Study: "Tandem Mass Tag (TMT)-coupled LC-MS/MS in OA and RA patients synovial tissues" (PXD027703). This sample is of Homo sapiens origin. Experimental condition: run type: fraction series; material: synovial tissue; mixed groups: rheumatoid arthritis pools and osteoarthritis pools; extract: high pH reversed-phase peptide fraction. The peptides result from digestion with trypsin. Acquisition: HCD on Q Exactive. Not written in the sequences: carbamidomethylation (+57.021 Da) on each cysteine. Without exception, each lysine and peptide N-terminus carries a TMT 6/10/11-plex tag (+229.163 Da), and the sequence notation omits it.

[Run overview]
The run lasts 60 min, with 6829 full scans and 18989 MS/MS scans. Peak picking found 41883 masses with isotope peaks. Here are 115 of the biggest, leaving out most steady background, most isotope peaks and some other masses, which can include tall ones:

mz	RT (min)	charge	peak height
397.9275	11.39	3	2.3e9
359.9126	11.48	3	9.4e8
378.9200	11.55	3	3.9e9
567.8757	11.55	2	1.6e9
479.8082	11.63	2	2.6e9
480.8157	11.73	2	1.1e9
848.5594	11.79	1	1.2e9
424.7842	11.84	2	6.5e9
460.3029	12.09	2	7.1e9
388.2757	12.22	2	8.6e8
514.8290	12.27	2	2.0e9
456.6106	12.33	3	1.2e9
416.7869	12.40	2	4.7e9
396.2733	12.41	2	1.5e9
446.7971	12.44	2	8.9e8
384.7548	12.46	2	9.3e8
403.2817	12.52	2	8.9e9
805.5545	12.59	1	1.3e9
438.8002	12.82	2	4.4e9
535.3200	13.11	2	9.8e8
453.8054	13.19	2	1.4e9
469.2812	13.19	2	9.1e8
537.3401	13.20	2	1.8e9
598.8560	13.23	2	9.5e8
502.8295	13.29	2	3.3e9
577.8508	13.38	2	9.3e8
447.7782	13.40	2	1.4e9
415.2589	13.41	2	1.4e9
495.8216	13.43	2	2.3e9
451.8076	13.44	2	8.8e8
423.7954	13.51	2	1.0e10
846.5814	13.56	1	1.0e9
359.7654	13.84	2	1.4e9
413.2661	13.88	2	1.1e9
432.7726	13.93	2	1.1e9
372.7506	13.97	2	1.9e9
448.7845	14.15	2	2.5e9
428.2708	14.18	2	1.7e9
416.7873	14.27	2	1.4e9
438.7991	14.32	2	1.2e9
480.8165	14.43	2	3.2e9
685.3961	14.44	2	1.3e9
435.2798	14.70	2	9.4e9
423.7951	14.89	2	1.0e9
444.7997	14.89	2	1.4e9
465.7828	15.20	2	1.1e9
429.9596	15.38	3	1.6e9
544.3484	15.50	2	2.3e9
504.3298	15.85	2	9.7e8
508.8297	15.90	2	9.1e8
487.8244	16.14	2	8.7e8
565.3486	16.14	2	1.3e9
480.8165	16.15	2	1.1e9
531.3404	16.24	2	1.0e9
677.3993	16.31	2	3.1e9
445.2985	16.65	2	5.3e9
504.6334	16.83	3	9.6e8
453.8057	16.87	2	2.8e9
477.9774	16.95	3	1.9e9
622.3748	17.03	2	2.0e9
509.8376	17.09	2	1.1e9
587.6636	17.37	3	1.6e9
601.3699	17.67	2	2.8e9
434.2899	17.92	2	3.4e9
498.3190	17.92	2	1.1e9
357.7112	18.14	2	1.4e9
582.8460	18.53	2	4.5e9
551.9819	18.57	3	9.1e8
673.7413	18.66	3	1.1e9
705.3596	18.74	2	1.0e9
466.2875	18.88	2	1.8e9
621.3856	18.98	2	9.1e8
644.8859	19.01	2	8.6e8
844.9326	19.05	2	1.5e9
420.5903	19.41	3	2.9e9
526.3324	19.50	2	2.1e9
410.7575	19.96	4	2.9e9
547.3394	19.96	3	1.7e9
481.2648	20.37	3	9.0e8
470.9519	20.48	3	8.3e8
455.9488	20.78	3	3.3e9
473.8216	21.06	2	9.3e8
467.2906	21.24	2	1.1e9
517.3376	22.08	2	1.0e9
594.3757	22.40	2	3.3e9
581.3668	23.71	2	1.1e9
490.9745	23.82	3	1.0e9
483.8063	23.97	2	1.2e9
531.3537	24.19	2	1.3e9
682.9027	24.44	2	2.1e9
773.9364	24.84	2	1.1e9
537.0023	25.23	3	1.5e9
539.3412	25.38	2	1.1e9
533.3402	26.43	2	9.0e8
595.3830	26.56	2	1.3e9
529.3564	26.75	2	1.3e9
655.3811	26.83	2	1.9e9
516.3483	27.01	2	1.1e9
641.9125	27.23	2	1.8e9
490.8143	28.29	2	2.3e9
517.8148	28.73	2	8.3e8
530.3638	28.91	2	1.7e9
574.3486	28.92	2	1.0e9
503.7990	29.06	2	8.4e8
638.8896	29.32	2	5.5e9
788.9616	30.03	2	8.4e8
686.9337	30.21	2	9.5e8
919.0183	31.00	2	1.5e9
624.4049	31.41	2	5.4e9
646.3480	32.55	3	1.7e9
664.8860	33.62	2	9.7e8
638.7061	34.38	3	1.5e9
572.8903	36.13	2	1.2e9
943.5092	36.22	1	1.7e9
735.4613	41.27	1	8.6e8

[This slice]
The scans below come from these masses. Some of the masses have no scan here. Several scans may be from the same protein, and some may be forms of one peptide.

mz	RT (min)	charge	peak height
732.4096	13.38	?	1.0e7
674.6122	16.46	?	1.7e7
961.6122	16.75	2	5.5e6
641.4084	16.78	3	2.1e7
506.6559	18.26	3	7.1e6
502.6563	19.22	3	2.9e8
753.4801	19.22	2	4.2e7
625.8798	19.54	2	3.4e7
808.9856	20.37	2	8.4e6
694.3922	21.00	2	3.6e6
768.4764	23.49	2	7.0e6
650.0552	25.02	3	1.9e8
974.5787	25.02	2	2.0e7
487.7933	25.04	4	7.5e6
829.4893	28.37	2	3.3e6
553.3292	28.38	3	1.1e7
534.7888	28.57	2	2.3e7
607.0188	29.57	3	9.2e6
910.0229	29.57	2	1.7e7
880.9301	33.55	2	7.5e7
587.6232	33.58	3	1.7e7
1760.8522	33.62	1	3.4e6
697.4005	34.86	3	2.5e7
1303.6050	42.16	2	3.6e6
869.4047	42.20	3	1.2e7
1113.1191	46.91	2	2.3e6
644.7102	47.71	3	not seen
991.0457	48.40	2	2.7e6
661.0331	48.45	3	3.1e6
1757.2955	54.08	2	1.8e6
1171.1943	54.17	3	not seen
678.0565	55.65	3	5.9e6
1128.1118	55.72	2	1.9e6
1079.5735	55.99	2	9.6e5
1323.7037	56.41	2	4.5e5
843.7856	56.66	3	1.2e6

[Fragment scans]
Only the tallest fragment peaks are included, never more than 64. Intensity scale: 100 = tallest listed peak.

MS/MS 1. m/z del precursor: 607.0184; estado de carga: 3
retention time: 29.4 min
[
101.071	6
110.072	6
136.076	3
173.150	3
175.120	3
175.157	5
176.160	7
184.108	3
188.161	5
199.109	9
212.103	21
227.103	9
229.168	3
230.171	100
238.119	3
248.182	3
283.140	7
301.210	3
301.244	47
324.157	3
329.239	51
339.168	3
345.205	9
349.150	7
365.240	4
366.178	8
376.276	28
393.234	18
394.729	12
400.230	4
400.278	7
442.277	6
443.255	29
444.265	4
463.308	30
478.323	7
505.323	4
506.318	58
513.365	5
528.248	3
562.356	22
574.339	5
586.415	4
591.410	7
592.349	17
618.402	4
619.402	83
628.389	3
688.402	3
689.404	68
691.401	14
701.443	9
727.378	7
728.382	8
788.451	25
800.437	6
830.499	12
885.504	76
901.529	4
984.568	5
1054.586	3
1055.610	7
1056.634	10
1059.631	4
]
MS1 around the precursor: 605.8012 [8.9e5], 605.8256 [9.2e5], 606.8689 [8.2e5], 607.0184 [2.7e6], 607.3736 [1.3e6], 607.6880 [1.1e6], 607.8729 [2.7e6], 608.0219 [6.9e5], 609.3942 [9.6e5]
Identified fragments: immonium Q (101.071); immonium Y (136.076); tag ion (230.171); int(PNA) (283.140); y4++ (345.205); a1+ (365.240); y1+ (376.276); b1+ (393.234); y5-H2O++ (400.230); y2+ (463.308); a2+ (478.323); b2+ (506.318); y3-H2O+ (574.339); a3+ (591.410); y3+ (592.349); b3+ (619.402); y4+ (689.404); y5-NH3+ (800.437); b5+ (830.499); b6+ (901.529); b7-H2O+ (984.568)
Likeliest peptide: YLIPNATQPESK, probability 99%

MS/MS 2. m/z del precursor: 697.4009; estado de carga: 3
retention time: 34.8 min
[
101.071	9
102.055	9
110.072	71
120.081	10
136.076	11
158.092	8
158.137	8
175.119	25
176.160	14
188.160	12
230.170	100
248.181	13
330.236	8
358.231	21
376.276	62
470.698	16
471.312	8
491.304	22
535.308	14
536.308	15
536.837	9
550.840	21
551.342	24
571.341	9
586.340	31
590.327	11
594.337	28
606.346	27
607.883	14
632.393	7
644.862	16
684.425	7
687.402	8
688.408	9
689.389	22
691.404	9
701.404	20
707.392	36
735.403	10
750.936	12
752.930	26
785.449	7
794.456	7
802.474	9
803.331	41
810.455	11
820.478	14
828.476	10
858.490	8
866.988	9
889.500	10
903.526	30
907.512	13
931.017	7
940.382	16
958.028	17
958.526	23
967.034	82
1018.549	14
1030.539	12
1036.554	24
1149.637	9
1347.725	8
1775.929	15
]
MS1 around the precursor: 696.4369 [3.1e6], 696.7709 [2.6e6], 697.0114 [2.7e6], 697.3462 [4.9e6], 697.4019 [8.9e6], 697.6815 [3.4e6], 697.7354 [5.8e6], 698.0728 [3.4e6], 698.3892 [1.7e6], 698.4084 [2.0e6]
Identified fragments: immonium Q (101.071); immonium E (102.055); y1-NH3+ (158.092); y1+ (175.119); tag ion (230.170); a1+ (330.236); b1+ (358.231); b2+ (471.312); b3+ (586.340); y5+ (590.327); b6++ (594.337); b7++ (644.862); y10++ (688.408); y6+ (689.389); prec-H2O+++ (691.404); b8++ (701.404); b9++ (750.936); y11++ (752.930); y7-NH3+ (785.449); b10++ (794.456); y7+ (802.474); y12++ (810.455); b11++ (858.490); y13++ (866.988); y8+ (903.526); b13++ (958.526); y9+ (1018.549)
Likeliest peptide: QLDEKDTLVSQLSR, probability 99%
Probable co-eluting peptide: VNQIGSVTESIQACK/3 at m/z 698.06, with y1+ (376.276); y2+ (536.308); b3+ (571.341); b4+ (684.425); y4+ (735.403); b6+ (828.476)

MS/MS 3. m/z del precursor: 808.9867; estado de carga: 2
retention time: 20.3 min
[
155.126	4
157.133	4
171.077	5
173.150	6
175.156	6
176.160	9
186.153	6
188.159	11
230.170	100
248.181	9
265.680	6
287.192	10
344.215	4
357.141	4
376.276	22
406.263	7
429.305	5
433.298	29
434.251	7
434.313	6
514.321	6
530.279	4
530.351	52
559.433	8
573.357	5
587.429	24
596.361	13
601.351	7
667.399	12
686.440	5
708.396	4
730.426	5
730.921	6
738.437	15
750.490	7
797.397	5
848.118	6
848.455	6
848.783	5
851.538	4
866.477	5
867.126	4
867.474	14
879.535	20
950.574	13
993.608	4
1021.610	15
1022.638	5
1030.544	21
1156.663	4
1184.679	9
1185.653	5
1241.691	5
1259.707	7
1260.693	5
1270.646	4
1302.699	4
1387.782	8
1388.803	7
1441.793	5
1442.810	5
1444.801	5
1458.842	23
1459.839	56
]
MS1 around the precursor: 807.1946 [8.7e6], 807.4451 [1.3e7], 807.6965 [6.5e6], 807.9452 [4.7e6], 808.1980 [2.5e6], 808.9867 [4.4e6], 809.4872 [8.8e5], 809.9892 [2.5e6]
Identified fragments: tag ion (230.170); y1+ (376.276); y2+ (433.298); a1+ (559.433); b1+ (587.429); y3+ (596.361); y4+ (667.399); y5+ (738.437); b2+ (750.490); a3+ (851.538); y6+ (867.474); b3+ (879.535); b4+ (950.574); b5+ (1021.610); y7+ (1030.544); b6+ (1184.679); b7+ (1241.691)
Likeliest peptide: KYEAAYGK, probability 99%

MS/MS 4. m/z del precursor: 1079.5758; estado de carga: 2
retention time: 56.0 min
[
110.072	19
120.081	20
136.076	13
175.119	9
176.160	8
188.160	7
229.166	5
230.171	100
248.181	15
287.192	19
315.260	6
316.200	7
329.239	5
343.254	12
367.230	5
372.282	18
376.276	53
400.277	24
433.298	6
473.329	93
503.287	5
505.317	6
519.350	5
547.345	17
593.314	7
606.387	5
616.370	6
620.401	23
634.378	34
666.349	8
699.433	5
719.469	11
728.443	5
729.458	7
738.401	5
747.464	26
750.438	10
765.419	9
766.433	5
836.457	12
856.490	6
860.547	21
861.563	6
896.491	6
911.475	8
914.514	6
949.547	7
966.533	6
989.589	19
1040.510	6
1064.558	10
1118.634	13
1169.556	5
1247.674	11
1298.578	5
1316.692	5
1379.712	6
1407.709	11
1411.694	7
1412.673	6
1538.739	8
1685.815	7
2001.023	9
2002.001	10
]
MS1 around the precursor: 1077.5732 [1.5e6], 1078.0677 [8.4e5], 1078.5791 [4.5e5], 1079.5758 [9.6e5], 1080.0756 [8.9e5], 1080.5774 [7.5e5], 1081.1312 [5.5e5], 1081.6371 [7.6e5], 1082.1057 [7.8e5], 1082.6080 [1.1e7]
Identified fragments: immonium F (120.081); tag ion (230.171); b1+ (287.192); a2+ (372.282); y1+ (376.276); b2+ (400.277); y2+ (473.329); a3+ (519.350); b3+ (547.345); a4+ (606.387); b4-H2O+ (616.370); y3+ (620.401); b4+ (634.378); a5+ (719.469); b5-H2O+ (729.458); b5+ (747.464); b6+ (860.547); y5+ (911.475); b7+ (989.589); y6+ (1040.510); b8+ (1118.634); y7+ (1169.556); b9+ (1247.674); a10+ (1379.712); b10+ (1407.709); y9+ (1411.694); b11+ (1538.739); b12+ (1685.815)
Likeliest peptide: GIFSILEEECMFPK, probability 99%

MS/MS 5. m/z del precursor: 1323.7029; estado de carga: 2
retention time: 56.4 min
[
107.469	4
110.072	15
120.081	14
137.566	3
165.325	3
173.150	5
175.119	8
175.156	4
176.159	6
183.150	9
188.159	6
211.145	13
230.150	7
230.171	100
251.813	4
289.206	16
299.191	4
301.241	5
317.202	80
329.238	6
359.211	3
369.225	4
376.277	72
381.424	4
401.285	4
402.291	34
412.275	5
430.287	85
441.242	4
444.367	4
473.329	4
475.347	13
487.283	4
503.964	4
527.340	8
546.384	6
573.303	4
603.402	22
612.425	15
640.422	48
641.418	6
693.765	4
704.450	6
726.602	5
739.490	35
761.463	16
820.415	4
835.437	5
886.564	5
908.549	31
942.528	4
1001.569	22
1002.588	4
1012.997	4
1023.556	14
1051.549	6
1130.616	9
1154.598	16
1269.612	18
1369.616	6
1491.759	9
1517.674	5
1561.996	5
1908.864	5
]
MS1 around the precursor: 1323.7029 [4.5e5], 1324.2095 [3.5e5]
Identified fragments: immonium F (120.081); int(LP-CO) (183.150); int(LP) (211.145); tag ion (230.171); a1+ (289.206); b1+ (317.202); y1+ (376.277); a2+ (402.291); b2-H2O+ (412.275); b2+ (430.287); y2+ (475.347); b3+ (527.340); y3+ (546.384); y4+ (603.402); a4+ (612.425); b4+ (640.422); y5+ (704.450); b5+ (739.490); y6+ (761.463); b6+ (886.564); y7+ (908.549); b7+ (1001.569); y8+ (1023.556); b8+ (1130.616); y9+ (1154.598); y10+ (1269.612)
Likeliest peptide: SLPIVFDEFVDMDFGTGAVK with an M+1 precursor, probability 99%

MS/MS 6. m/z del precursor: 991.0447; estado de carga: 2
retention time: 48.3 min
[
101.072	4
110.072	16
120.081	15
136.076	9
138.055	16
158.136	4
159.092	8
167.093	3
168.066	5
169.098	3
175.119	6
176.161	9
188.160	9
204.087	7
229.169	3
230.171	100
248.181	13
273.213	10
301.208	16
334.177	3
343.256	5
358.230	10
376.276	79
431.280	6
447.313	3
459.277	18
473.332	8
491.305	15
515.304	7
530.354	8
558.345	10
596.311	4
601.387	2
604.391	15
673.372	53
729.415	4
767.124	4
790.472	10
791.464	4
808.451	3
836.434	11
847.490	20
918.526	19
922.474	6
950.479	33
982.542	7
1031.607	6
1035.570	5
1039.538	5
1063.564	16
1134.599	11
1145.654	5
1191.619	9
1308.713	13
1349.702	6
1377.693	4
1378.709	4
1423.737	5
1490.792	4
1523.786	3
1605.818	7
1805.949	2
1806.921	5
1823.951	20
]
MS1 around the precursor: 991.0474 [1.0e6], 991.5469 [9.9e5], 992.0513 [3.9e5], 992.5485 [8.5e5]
Identified fragments: immonium Y (136.076); immonium W (159.092); tag ion (230.171); a1+ (273.213); b1+ (301.208); b2+ (358.230); y1+ (376.276); a3+ (431.280); b3+ (459.277); y2+ (491.305); a4+ (530.354); b4+ (558.345); y3+ (604.391); b5+ (673.372); y4+ (790.472); b6+ (836.434); y5+ (847.490); y6+ (918.526); b7+ (950.479); prec-NH3++ (982.542); y7+ (1031.607); a8+ (1035.570); b8+ (1063.564); b9+ (1134.599); y8+ (1145.654); b10+ (1191.619); y9+ (1308.713); a11+ (1349.702); b11+ (1377.693); y10+ (1423.737); b12+ (1490.792); b13+ (1605.818)
Likeliest peptide: AGTVDYNIAGWLDK, probability 99%

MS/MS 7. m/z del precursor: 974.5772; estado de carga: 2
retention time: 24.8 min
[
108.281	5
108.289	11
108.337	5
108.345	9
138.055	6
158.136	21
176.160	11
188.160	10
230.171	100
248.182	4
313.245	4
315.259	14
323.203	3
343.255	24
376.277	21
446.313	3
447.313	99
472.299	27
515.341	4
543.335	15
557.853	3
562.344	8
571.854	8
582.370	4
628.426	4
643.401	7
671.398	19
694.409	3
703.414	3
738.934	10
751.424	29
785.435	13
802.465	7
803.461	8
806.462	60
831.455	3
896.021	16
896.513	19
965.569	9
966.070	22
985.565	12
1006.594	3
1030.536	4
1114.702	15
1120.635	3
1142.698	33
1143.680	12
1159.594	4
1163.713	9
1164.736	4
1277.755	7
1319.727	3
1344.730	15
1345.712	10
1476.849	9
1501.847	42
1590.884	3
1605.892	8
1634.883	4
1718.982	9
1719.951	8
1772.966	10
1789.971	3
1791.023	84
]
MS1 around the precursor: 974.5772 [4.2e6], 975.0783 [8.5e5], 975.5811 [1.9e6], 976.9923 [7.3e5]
Identified fragments: tag ion (230.171); a1+ (315.259); b1+ (343.255); y1+ (376.277); y2+ (447.313); b2+ (472.299); a3+ (515.341); b3+ (543.335); y3+ (562.344); b6++ (571.854); y6++ (582.370); a4+ (643.401); b4+ (671.398); y8-H2O++ (694.409); y8++ (703.414); y9++ (738.934); b9++ (751.424); b5+ (785.435); y10++ (803.461); y5+ (806.462); prec-H2O++ (965.569); prec-NH3++ (966.070); a6+ (1114.702); b6+ (1142.698); y6+ (1163.713); y7+ (1277.755); y9+ (1476.849); b9+ (1501.847); y10+ (1605.892)
Likeliest peptide: IEAQNKPFDAK, probability 99%

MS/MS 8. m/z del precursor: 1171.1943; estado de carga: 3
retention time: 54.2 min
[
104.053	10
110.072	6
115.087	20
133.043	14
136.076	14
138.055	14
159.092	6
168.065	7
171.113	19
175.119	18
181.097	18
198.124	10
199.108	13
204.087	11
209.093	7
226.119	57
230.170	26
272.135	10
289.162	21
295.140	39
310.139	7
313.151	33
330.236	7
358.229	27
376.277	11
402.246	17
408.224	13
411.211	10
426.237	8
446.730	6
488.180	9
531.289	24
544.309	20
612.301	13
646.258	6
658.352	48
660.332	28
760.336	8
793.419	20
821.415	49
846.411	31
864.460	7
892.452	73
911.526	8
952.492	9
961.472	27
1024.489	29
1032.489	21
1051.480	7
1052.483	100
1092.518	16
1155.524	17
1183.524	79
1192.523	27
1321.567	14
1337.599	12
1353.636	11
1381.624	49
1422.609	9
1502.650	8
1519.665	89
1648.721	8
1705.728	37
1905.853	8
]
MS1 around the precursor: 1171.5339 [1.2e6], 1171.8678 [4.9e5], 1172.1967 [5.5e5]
Identified fragments: immonium M (104.053); immonium C(cam) (133.043); immonium Y (136.076); immonium W (159.092); int(LG) (171.113); y1+ (175.119); int(PT-H2O) (181.097); int(PQ-CO) (198.124); int(PT) (199.108); int(PQ) (226.119); tag ion (230.170); y2-NH3+ (272.135); y2+ (289.162); int(PQS-H2O) (295.140); int(PQS) (313.151); a1+ (330.236); b1+ (358.229); y3+ (402.246); int(PQSL) (426.237); int(PTEC) (488.180); y4+ (531.289); b2+ (544.309); int(PQSLGE) (612.301); b3+ (658.352); y5+ (660.332); y11++ (760.336); a4+ (793.419); b4+ (821.415); y6+ (846.411); a5+ (864.460); b5+ (892.452); a6+ (1024.489); y7+ (1032.489); b6+ (1052.483); a7+ (1155.524); b7+ (1183.524); y8+ (1192.523); y9+ (1321.567); a9+ (1353.636); b9+ (1381.624); y10+ (1422.609); y11-NH3+ (1502.650); y11+ (1519.665); y12+ (1648.721); y13+ (1705.728); y15+ (1905.853)
Likeliest peptide: QWNYACMPTPQSLGEPTECWWEEINR, probability 99%

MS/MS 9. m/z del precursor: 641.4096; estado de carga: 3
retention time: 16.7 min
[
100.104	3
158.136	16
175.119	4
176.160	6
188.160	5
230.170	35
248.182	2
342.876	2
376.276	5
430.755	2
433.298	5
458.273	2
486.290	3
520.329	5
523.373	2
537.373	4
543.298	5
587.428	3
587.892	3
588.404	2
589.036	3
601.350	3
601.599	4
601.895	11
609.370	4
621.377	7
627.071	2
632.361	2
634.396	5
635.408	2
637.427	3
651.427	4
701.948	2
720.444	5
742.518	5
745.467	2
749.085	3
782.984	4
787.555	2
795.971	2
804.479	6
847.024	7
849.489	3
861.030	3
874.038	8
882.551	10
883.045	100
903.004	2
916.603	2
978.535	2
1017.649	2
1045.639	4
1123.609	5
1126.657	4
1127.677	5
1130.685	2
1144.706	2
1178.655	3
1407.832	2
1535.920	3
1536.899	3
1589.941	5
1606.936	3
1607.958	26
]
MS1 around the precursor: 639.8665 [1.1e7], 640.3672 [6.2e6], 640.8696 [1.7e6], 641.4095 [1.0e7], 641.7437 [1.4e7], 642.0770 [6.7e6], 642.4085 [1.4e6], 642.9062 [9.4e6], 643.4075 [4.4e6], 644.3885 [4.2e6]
Identified fragments: tag ion (230.170); y1+ (376.276); y2+ (433.298); y3+ (520.329); b3++ (537.373); b1+ (587.428); b4++ (601.895); y4+ (621.377); prec-H2O+++ (635.408); b5++ (651.427); b6++ (701.948); y5+ (720.444); b7++ (745.467); y6+ (849.489); y7+ (978.535)
Likeliest peptide: KKEEVTSGK, probability 99%

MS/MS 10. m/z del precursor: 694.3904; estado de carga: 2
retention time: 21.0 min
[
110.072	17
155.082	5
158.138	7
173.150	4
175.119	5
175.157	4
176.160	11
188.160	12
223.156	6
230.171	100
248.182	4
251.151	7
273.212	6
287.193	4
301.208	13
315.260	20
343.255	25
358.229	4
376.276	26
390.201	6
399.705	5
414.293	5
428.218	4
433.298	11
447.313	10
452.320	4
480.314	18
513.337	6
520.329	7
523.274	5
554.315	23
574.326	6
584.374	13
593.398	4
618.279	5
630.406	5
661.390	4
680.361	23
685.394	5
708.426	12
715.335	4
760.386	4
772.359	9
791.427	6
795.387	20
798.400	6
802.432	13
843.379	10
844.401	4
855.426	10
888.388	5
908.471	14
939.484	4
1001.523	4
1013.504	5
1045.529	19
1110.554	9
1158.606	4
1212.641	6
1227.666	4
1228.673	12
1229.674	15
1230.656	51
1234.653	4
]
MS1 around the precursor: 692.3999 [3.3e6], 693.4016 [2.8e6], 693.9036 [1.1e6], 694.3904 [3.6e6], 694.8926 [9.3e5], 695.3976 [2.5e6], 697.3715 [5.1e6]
Identified fragments: immonium H (110.072); tag ion (230.171); a1+ (315.260); b1+ (343.255); y1+ (376.276); y2+ (433.298); a2+ (452.320); b2+ (480.314); y3+ (520.329); y7++ (523.274); b3+ (593.398); y4+ (680.361); prec-H2O++ (685.394); b4+ (708.426); y5+ (795.387); y6+ (908.471); y7+ (1045.529)
Likeliest peptide: IHLDCSGK, probability 99%

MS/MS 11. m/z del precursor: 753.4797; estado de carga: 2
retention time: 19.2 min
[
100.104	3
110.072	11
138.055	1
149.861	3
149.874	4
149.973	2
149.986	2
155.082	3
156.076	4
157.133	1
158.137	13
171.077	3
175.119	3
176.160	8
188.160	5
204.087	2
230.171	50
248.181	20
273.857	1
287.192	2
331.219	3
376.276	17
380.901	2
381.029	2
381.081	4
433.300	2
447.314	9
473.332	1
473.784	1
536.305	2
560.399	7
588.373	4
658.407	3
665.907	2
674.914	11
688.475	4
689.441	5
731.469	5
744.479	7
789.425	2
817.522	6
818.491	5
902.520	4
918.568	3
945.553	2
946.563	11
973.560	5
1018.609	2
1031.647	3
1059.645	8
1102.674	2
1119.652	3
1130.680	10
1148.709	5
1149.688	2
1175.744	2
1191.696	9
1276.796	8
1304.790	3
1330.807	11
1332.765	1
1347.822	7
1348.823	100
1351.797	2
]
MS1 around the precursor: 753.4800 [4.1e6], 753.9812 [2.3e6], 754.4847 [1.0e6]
Identified fragments: tag ion (230.171); b1+ (331.219); y1+ (376.276); y2+ (447.314); b4++ (473.784); y3+ (560.399); y6++ (588.373); b2+ (688.475); y4+ (689.441); prec-H2O++ (744.479); b3+ (817.522); y5+ (818.491); a4+ (918.568); b4+ (946.563); a5+ (1031.647); b5+ (1059.645); b6+ (1130.680); y6+ (1175.744)
Likeliest peptide: TKEELAK, probability 99%

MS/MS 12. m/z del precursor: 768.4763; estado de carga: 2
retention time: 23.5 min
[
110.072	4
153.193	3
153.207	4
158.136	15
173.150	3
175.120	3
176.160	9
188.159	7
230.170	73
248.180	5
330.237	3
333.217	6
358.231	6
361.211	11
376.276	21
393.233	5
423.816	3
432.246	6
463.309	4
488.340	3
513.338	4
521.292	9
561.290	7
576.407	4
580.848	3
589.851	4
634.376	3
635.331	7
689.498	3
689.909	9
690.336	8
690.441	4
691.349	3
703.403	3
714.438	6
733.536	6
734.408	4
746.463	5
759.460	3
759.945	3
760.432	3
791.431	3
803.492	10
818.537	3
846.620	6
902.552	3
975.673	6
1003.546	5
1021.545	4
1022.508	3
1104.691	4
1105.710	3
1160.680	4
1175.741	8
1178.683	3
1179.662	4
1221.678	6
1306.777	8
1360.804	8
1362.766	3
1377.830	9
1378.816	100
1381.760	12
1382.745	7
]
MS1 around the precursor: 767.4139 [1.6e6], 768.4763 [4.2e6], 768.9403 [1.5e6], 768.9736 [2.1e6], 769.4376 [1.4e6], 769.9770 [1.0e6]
Identified fragments: tag ion (230.170); a1+ (333.217); b1+ (361.211); y1+ (376.276); b2+ (432.246); y4++ (488.340); b3+ (561.290); b6++ (580.848); b4+ (690.336); y2+ (733.536); prec-H2O++ (759.460); y3+ (846.620); y4+ (975.673); y5+ (1104.691); b6+ (1160.680); y6+ (1175.741)
Likeliest peptide: MAEELKK, probability 99%

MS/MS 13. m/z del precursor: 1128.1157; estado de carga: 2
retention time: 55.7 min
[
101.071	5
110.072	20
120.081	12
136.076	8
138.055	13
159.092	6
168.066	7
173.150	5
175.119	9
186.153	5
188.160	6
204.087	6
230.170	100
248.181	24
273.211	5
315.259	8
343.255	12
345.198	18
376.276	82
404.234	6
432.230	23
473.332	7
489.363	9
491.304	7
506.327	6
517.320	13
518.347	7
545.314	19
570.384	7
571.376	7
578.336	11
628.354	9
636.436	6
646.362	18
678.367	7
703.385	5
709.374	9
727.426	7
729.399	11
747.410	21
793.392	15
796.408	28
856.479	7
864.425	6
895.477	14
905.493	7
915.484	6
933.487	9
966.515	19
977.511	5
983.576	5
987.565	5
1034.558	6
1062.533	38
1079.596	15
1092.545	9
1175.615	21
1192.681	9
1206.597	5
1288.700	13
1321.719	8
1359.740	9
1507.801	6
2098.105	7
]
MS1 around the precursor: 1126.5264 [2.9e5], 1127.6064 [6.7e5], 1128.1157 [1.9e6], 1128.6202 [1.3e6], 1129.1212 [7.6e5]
Identified fragments: immonium W (159.092); tag ion (230.170); b1+ (345.198); y1+ (376.276); a2+ (404.234); b2+ (432.230); y2+ (491.304); a3+ (517.320); b3+ (545.314); y3+ (578.336); b4-H2O+ (628.354); b4+ (646.362); y4+ (709.374); b5-H2O+ (729.399); b5+ (747.410); y5+ (796.408); y6+ (895.477); a6+ (905.493); b6-H2O+ (915.484); b6+ (933.487); y7+ (966.515); b7+ (1062.533); y8+ (1079.596); b8+ (1175.615); y9+ (1192.681); b9+ (1288.700); y10+ (1321.719); b10+ (1359.740); y11+ (1507.801)
Likeliest peptide: DSITTWEILAVSMSDK with an M+1 precursor, probability 90%
Probable co-eluting peptide: LYGDDALDNALQTFIK/2 at m/z 1128.12, with y2+ (489.363); b4+ (678.367); b5+ (793.392); b6+ (864.425); b7+ (977.511); b8+ (1092.545)

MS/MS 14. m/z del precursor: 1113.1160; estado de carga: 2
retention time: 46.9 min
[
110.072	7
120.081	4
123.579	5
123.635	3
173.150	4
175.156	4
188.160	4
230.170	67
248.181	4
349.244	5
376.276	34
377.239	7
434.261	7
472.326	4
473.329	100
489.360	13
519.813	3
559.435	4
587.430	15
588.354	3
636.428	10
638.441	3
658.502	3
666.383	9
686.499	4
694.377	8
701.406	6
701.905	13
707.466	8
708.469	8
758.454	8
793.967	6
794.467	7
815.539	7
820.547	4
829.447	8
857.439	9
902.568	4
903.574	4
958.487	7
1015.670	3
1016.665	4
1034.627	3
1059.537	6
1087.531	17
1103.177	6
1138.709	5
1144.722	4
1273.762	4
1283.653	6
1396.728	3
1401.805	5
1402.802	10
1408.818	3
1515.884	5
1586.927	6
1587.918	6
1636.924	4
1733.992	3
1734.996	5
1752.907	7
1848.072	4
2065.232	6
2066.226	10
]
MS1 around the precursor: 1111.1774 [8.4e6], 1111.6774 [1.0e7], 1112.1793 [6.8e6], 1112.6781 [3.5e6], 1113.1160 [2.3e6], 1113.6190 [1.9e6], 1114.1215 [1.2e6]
Identified fragments: immonium F (120.081); tag ion (230.170); a1+ (349.244); y1+ (376.276); b1+ (377.239); b2+ (434.261); y2+ (473.329); y3+ (588.354); a4+ (666.383); b4+ (694.377); a5+ (829.447); b5+ (857.439); b6+ (958.487); a7+ (1059.537); b7+ (1087.531); y9+ (1138.709); b9+ (1283.653); b10+ (1396.728); b14+ (1752.907)
Likeliest peptide: FGPYYTEPVIAGLDPK, probability 99%

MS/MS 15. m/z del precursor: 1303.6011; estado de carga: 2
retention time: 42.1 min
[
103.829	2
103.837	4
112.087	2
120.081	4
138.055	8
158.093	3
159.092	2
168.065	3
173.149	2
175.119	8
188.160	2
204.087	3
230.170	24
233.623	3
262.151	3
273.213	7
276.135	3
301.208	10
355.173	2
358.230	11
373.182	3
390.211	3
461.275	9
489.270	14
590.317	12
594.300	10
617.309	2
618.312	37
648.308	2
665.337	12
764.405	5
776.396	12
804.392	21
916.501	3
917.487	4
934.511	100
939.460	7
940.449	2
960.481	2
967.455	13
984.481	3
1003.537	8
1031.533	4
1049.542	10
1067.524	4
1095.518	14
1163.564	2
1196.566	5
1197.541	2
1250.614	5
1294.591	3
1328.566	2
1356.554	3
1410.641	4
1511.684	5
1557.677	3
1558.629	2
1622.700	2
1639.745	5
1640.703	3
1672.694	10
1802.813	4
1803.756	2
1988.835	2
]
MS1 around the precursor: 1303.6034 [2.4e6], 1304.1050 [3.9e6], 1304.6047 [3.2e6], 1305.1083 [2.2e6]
Identified fragments: immonium R-NH3 (112.087); immonium F (120.081); y1-NH3+ (158.093); immonium W (159.092); y1+ (175.119); tag ion (230.170); y2+ (262.151); a1+ (273.213); int(FQ) (276.135); b1+ (301.208); b2+ (358.230); y3-NH3+ (373.182); y3+ (390.211); a3+ (461.275); b3+ (489.270); a4+ (590.317); y5+ (594.300); b4+ (618.312); y6-NH3+ (648.308); y6+ (665.337); y7+ (764.405); a5+ (776.396); b5+ (804.392); y9-H2O+ (916.501); y9-NH3+ (917.487); y9+ (934.511); a6+ (939.460); b6+ (967.455); y10-H2O+ (1031.533); y10+ (1049.542); a7+ (1067.524); b7+ (1095.518); b8+ (1196.566); y12+ (1250.614); prec-H2O++ (1294.591); y13+ (1410.641); y14+ (1511.684); b11+ (1557.677); y15+ (1639.745); b12+ (1672.694); y16+ (1802.813)
Likeliest peptide: AGMEWYQTCSNN[+0.9840]GLVAGFQSR, probability 99%

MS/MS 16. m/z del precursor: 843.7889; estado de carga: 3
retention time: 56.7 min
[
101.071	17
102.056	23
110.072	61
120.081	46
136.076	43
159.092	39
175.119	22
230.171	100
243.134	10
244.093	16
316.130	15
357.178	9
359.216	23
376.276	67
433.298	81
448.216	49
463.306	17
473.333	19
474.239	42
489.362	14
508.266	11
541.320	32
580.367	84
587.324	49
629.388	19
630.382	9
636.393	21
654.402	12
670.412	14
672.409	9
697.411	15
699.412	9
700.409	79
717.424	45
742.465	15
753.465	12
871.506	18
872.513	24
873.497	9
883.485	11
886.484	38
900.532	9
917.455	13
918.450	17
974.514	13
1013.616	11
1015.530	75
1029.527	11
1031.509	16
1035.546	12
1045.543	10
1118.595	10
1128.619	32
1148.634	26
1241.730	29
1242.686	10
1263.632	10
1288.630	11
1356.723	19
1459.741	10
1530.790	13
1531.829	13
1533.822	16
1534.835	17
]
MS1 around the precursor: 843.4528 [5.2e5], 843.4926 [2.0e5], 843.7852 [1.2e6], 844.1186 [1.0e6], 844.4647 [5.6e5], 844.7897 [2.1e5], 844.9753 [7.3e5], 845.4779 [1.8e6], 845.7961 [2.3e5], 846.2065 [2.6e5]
Identified fragments: immonium Q (101.071); immonium E (102.056); immonium H (110.072); immonium F (120.081); immonium W (159.092); tag ion (230.171); int(EL) (243.134); int(N[+0.9840]Q) (244.093); int(WE) (316.130); int(LN[+0.9840]Q) (357.178); b1+ (359.216); y1+ (376.276); y2+ (433.298); b2+ (474.239); y3+ (580.367); b3+ (587.324); a4+ (672.409); y4-H2O+ (699.412); b4+ (700.409); y4+ (717.424); b5+ (886.484); b6+ (1015.530); b7+ (1128.619); b9+ (1356.723)
Likeliest peptide: EDLIWELLN[+0.9840]QAQEHFGK, probability 80%; EDLIWELLNQAQEHFGK with an M+1 precursor, probability 15%
A deamidated peptide is hard to tell from a heavier isotope of the unmodified one.

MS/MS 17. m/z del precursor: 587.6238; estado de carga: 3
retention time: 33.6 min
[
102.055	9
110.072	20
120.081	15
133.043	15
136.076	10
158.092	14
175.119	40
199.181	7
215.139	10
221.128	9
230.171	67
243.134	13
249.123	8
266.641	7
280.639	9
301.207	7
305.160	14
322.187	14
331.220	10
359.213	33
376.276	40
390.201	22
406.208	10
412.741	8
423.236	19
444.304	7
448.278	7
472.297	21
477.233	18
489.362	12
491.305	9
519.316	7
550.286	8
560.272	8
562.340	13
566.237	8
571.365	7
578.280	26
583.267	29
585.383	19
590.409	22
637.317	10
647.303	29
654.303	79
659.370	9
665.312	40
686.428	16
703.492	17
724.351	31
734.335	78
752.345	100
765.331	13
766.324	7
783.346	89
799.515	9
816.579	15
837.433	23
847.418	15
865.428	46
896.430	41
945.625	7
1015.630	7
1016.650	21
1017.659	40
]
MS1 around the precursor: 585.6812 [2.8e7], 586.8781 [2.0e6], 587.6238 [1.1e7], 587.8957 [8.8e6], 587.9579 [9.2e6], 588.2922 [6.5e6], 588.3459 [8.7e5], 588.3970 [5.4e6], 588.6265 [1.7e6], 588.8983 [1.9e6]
Identified fragments: immonium E (102.055); immonium F (120.081); immonium C(cam) (133.043); y1-NH3+ (158.092); y1+ (175.119); int(LE-CO) (215.139); int(TF-CO) (221.128); tag ion (230.171); int(LE) (243.134); int(TF) (249.123); y2-NH3+ (305.160); y2+ (322.187); b1+ (390.201); y3-NH3+ (406.208); y3+ (423.236); b2+ (477.233); a3+ (550.286); b3-H2O+ (560.272); y4-NH3+ (566.237); b3+ (578.280); y4+ (583.267); a4+ (637.317); b4-H2O+ (647.303); y5+ (654.303); b4+ (665.312); a5+ (724.351); b5-H2O+ (734.335); b5+ (752.345); y6-H2O+ (765.331); y6-NH3+ (766.324); y6+ (783.346); a6+ (837.433); b6-H2O+ (847.418); b6+ (865.428); y7+ (896.430)
Likeliest peptide: CSTSSLLEACTFR, probability 99%

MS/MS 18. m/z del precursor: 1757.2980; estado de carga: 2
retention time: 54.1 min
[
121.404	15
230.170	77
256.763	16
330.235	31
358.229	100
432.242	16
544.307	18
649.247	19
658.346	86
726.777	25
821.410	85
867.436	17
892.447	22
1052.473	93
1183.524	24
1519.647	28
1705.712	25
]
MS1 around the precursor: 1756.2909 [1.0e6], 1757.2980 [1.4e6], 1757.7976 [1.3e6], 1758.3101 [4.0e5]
Identified fragments: tag ion (230.170); a1+ (330.235); b1+ (358.229); b2+ (544.307); b3+ (658.346); b4+ (821.410); b5+ (892.447); b6+ (1052.473); b7+ (1183.524); y11+ (1519.647); y13+ (1705.712)
Likeliest peptide: QWNYACMPTPQSLGEPTECWWEEINR with an M+2 precursor, probability 90%

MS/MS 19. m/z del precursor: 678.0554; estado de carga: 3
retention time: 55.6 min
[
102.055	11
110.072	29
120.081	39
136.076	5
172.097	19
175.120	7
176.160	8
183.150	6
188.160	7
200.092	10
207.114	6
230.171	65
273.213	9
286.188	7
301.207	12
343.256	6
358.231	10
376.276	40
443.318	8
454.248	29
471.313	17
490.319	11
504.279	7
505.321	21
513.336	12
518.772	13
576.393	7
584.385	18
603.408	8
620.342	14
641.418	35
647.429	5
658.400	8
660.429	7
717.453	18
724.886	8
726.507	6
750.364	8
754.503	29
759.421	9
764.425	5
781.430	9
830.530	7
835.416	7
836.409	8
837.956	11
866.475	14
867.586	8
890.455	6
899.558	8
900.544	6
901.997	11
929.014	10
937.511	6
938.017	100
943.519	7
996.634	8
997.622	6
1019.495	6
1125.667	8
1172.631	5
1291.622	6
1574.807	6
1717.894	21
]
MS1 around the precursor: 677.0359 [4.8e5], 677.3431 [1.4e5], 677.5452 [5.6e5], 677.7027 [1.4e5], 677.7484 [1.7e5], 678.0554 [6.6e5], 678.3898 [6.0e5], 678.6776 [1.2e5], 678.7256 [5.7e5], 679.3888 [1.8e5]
Identified fragments: immonium E (102.055); tag ion (230.171); a1+ (273.213); b1+ (301.207); b2+ (358.231); y1+ (376.276); a3+ (443.318); y5++ (454.248); b3+ (471.313); y2+ (505.321); y6++ (518.772); y3+ (620.342); b5+ (641.418); y10++ (724.886); a6+ (726.507); b6+ (754.503); y4-NH3+ (759.421); b12++ (764.425); y11++ (781.430); y12++ (837.956); y13++ (866.475); b7+ (867.586); y5-NH3+ (890.455); b8+ (996.634); y6-NH3+ (1019.495); b9+ (1125.667)
Likeliest peptide: AGLLGLLEEMRDEK, probability 99%
Probable co-eluting peptide: LFIGGLSFETTEESLR/3 at m/z 676.70, with y1+ (175.120); y4+ (504.279); b3+ (603.408); b4+ (660.429); b5+ (717.453); b6+ (830.530); y7+ (835.416)

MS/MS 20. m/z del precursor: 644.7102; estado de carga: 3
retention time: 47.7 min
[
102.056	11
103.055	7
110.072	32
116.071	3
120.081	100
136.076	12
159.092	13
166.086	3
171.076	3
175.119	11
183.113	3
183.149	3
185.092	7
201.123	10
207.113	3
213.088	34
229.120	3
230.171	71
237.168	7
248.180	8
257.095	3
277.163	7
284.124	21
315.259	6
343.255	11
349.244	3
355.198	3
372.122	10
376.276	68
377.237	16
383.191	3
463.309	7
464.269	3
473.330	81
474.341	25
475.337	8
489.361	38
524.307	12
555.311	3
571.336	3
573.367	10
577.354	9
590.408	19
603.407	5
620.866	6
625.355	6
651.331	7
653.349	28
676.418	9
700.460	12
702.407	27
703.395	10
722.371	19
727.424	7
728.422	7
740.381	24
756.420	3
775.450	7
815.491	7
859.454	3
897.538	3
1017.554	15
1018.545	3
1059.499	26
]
Identified fragments: immonium E (102.056); tag ion (230.171); a1+ (315.259); b1+ (343.255); y1+ (376.276); y2+ (489.361); b3+ (573.367); y3+ (590.408); b4+ (702.407); b5+ (815.491); b7+ (1017.554)
Likeliest peptide: LMVEISDPDLTLK, probability 99%

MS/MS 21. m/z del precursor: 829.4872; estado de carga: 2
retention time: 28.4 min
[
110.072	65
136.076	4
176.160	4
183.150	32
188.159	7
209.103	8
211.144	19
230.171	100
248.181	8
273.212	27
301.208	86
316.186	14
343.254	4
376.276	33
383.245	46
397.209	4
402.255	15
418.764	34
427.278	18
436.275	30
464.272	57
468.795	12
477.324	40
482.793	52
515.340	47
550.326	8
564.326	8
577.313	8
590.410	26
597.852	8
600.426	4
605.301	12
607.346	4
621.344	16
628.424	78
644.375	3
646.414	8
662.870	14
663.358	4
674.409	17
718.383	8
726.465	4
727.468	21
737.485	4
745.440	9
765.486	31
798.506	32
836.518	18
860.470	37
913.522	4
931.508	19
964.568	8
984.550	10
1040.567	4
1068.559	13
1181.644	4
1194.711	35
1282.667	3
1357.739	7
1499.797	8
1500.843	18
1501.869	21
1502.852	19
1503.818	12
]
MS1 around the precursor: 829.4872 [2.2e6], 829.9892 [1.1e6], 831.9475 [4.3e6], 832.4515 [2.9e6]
Identified fragments: immonium H (110.072); immonium Y (136.076); int(PL-CO) (183.150); int(AH) (209.103); int(PL) (211.144); tag ion (230.171); a1+ (273.212); b1+ (301.208); y1+ (376.276); int(PLAD) (397.209); a2+ (436.275); b2+ (464.272); y2+ (477.324); y3+ (590.410); y9++ (597.852); int(PLADAH) (605.301); a4+ (646.414); b4+ (674.409); y4+ (727.468); b5+ (745.440); y5+ (798.506); b6+ (860.470); y6+ (913.522); b7+ (931.508); a8+ (1040.567); b8+ (1068.559); b9+ (1181.644); y9+ (1194.711)
Likeliest peptide: AYPLADAHLTK, probability 99%

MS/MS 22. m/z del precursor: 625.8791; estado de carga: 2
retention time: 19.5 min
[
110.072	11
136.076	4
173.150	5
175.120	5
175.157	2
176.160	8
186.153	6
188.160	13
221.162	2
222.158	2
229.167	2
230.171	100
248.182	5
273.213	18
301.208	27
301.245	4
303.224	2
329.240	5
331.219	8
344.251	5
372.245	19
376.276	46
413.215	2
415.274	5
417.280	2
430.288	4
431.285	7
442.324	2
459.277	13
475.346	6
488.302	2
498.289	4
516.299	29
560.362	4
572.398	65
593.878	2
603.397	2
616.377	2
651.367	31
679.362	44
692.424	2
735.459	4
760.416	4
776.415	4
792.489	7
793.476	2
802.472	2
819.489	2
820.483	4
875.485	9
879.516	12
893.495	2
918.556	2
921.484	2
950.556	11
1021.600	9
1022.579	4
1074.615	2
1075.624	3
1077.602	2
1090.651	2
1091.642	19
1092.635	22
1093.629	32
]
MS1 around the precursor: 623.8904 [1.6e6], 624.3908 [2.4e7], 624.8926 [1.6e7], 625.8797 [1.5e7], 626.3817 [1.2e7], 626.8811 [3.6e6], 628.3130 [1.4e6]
Identified fragments: immonium Y (136.076); tag ion (230.171); a1+ (273.213); b1+ (301.208); a2+ (344.251); b2+ (372.245); y1+ (376.276); a3+ (431.285); b3+ (459.277); y2+ (475.346); a4+ (488.302); b4-H2O+ (498.289); b4+ (516.299); y3+ (572.398); a5+ (651.367); b5+ (679.362); y4+ (735.459); b6+ (776.415); y5+ (792.489); b7+ (875.485); y6+ (879.516); y7+ (950.556)
Likeliest peptide: AASGYPVK, probability 99%

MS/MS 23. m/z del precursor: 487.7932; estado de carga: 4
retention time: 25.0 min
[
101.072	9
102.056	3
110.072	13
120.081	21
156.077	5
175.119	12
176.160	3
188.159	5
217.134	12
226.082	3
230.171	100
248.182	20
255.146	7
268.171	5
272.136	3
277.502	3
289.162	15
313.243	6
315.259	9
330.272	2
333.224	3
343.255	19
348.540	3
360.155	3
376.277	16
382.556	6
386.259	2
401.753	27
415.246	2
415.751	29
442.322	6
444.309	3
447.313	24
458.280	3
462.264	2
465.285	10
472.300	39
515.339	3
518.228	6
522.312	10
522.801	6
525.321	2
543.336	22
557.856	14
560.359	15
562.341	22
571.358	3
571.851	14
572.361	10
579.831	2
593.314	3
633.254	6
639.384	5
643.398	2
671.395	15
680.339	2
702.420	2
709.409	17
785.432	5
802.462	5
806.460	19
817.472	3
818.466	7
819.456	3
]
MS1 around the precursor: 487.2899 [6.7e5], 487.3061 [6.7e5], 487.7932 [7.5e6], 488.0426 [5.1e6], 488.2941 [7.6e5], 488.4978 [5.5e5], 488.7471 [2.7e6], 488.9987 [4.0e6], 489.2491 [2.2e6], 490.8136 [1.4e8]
The same neutral mass as scan 7, at another charge and at about the same time. The peaks in common include scan 7's b3+, b4+, b5+, b6++, y1+, y2+, y3+ and y5+.
Identified fragments: immonium Q (101.072); immonium E (102.056); immonium F (120.081); tag ion (230.171); a1+ (315.259); b1+ (343.255); int(PFD) (360.155); y1+ (376.277); y2+ (447.313); b2+ (472.300); a3+ (515.339); b3-H2O+ (525.321); b3+ (543.336); y3+ (562.341); b6++ (571.851); y7++ (639.384); a4+ (643.398); b4+ (671.395); y4+ (709.409); b5+ (785.432); y5+ (806.460)
Likeliest peptide: IEAQNKPFDAK, probability 99%

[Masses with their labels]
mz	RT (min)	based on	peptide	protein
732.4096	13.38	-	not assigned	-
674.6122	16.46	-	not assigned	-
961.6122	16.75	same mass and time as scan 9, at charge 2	KKEEVTSGK	MYH1
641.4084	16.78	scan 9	KKEEVTSGK	MYH1
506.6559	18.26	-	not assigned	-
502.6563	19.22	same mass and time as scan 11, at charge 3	TKEELAK	MYH1 (or a close relative)
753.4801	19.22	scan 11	TKEELAK	MYH1 (or a close relative)
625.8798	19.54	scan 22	AASGYPVK	VARS1
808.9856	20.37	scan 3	KYEAAYGK	HADHA
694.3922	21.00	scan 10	IHLDCSGK	MYBPC2
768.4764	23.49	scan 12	MAEELKK	MYH1 (or a close relative)
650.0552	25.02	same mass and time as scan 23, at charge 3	IEAQNKPFDAK	MYH1 (or a close relative)
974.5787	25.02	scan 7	IEAQNKPFDAK	MYH1 (or a close relative)
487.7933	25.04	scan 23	IEAQNKPFDAK	MYH1 (or a close relative)
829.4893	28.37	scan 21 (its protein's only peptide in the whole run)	AYPLADAHLTK	SNU13 (rests on one peptide)
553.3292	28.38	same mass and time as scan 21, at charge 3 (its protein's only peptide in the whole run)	AYPLADAHLTK	SNU13 (rests on one peptide)
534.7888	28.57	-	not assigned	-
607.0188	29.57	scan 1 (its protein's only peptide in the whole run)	YLIPNATQPESK	YWHAB (rests on one peptide)
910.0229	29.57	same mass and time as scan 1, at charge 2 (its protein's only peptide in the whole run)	YLIPNATQPESK	YWHAB (rests on one peptide)
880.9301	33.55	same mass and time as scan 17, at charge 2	CSTSSLLEACTFR	TF
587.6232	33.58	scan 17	CSTSSLLEACTFR	TF
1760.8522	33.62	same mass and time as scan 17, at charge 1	CSTSSLLEACTFR	TF
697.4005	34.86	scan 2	QLDEKDTLVSQLSR	MYH1
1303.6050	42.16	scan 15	AGMEWYQTCSNN[+0.9840]GLVAGFQSR	DPT
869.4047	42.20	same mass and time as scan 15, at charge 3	AGMEWYQTCSNN[+0.9840]GLVAGFQSR	DPT
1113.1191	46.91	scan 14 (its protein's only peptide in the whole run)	FGPYYTEPVIAGLDPK	PSMB3 (rests on one peptide)
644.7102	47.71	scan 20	LMVEISDPDLTLK	MYBPC2
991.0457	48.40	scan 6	AGTVDYNIAGWLDK	MYH1 (or a close relative)
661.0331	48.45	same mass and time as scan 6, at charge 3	AGTVDYNIAGWLDK	MYH1 (or a close relative)
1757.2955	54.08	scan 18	QWNYACMPTPQSLGEPTECWWEEINR with an M+2 precursor	DPT
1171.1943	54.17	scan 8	QWNYACMPTPQSLGEPTECWWEEINR	DPT
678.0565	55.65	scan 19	AGLLGLLEEMRDEK	MYH1 (or a close relative)
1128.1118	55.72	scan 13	DSITTWEILAVSMSDK with an M+1 precursor	C3
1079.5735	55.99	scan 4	GIFSILEEECMFPK	MYH1 (or a close relative)
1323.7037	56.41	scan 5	SLPIVFDEFVDMDFGTGAVK with an M+1 precursor	VARS1
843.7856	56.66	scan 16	EDLIWELLN[+0.9840]QAQEHFGK (uncertain)	TF

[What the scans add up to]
- Scans 2, 4, 6, 7, 9, 11, 12, 19 and 23: 8 peptides of Myosin-1 (MYH1, P12882). These scans cover residues 25-35, 206-214, 532-545, 586-599, 771-784, 863-869, 1294-1307 and 1769-1775 of its 1939 residues. 6 of the peptides could also come from a close relative.
- Scans 5 and 22: 2 peptides of Valine--tRNA ligase (VARS1, P26640). These scans cover residues 572-591 and 1223-1230 of its 1264 residues.
- Scans 8, 15 and 18: 2 peptides of Dermatopontin (DPT, Q07507). These scans cover residues 72-118 of its 201 residues.
- Scans 10 and 20: 2 peptides of Myosin-binding protein C, fast-type (MYBPC2, Q14324). These scans cover residues 276-288 and 541-548 of its 1141 residues.
- Scans 16 and 17: 2 peptides of Serotransferrin (TF, P02787). These scans cover residues 279-295 and 684-696 of its 698 residues.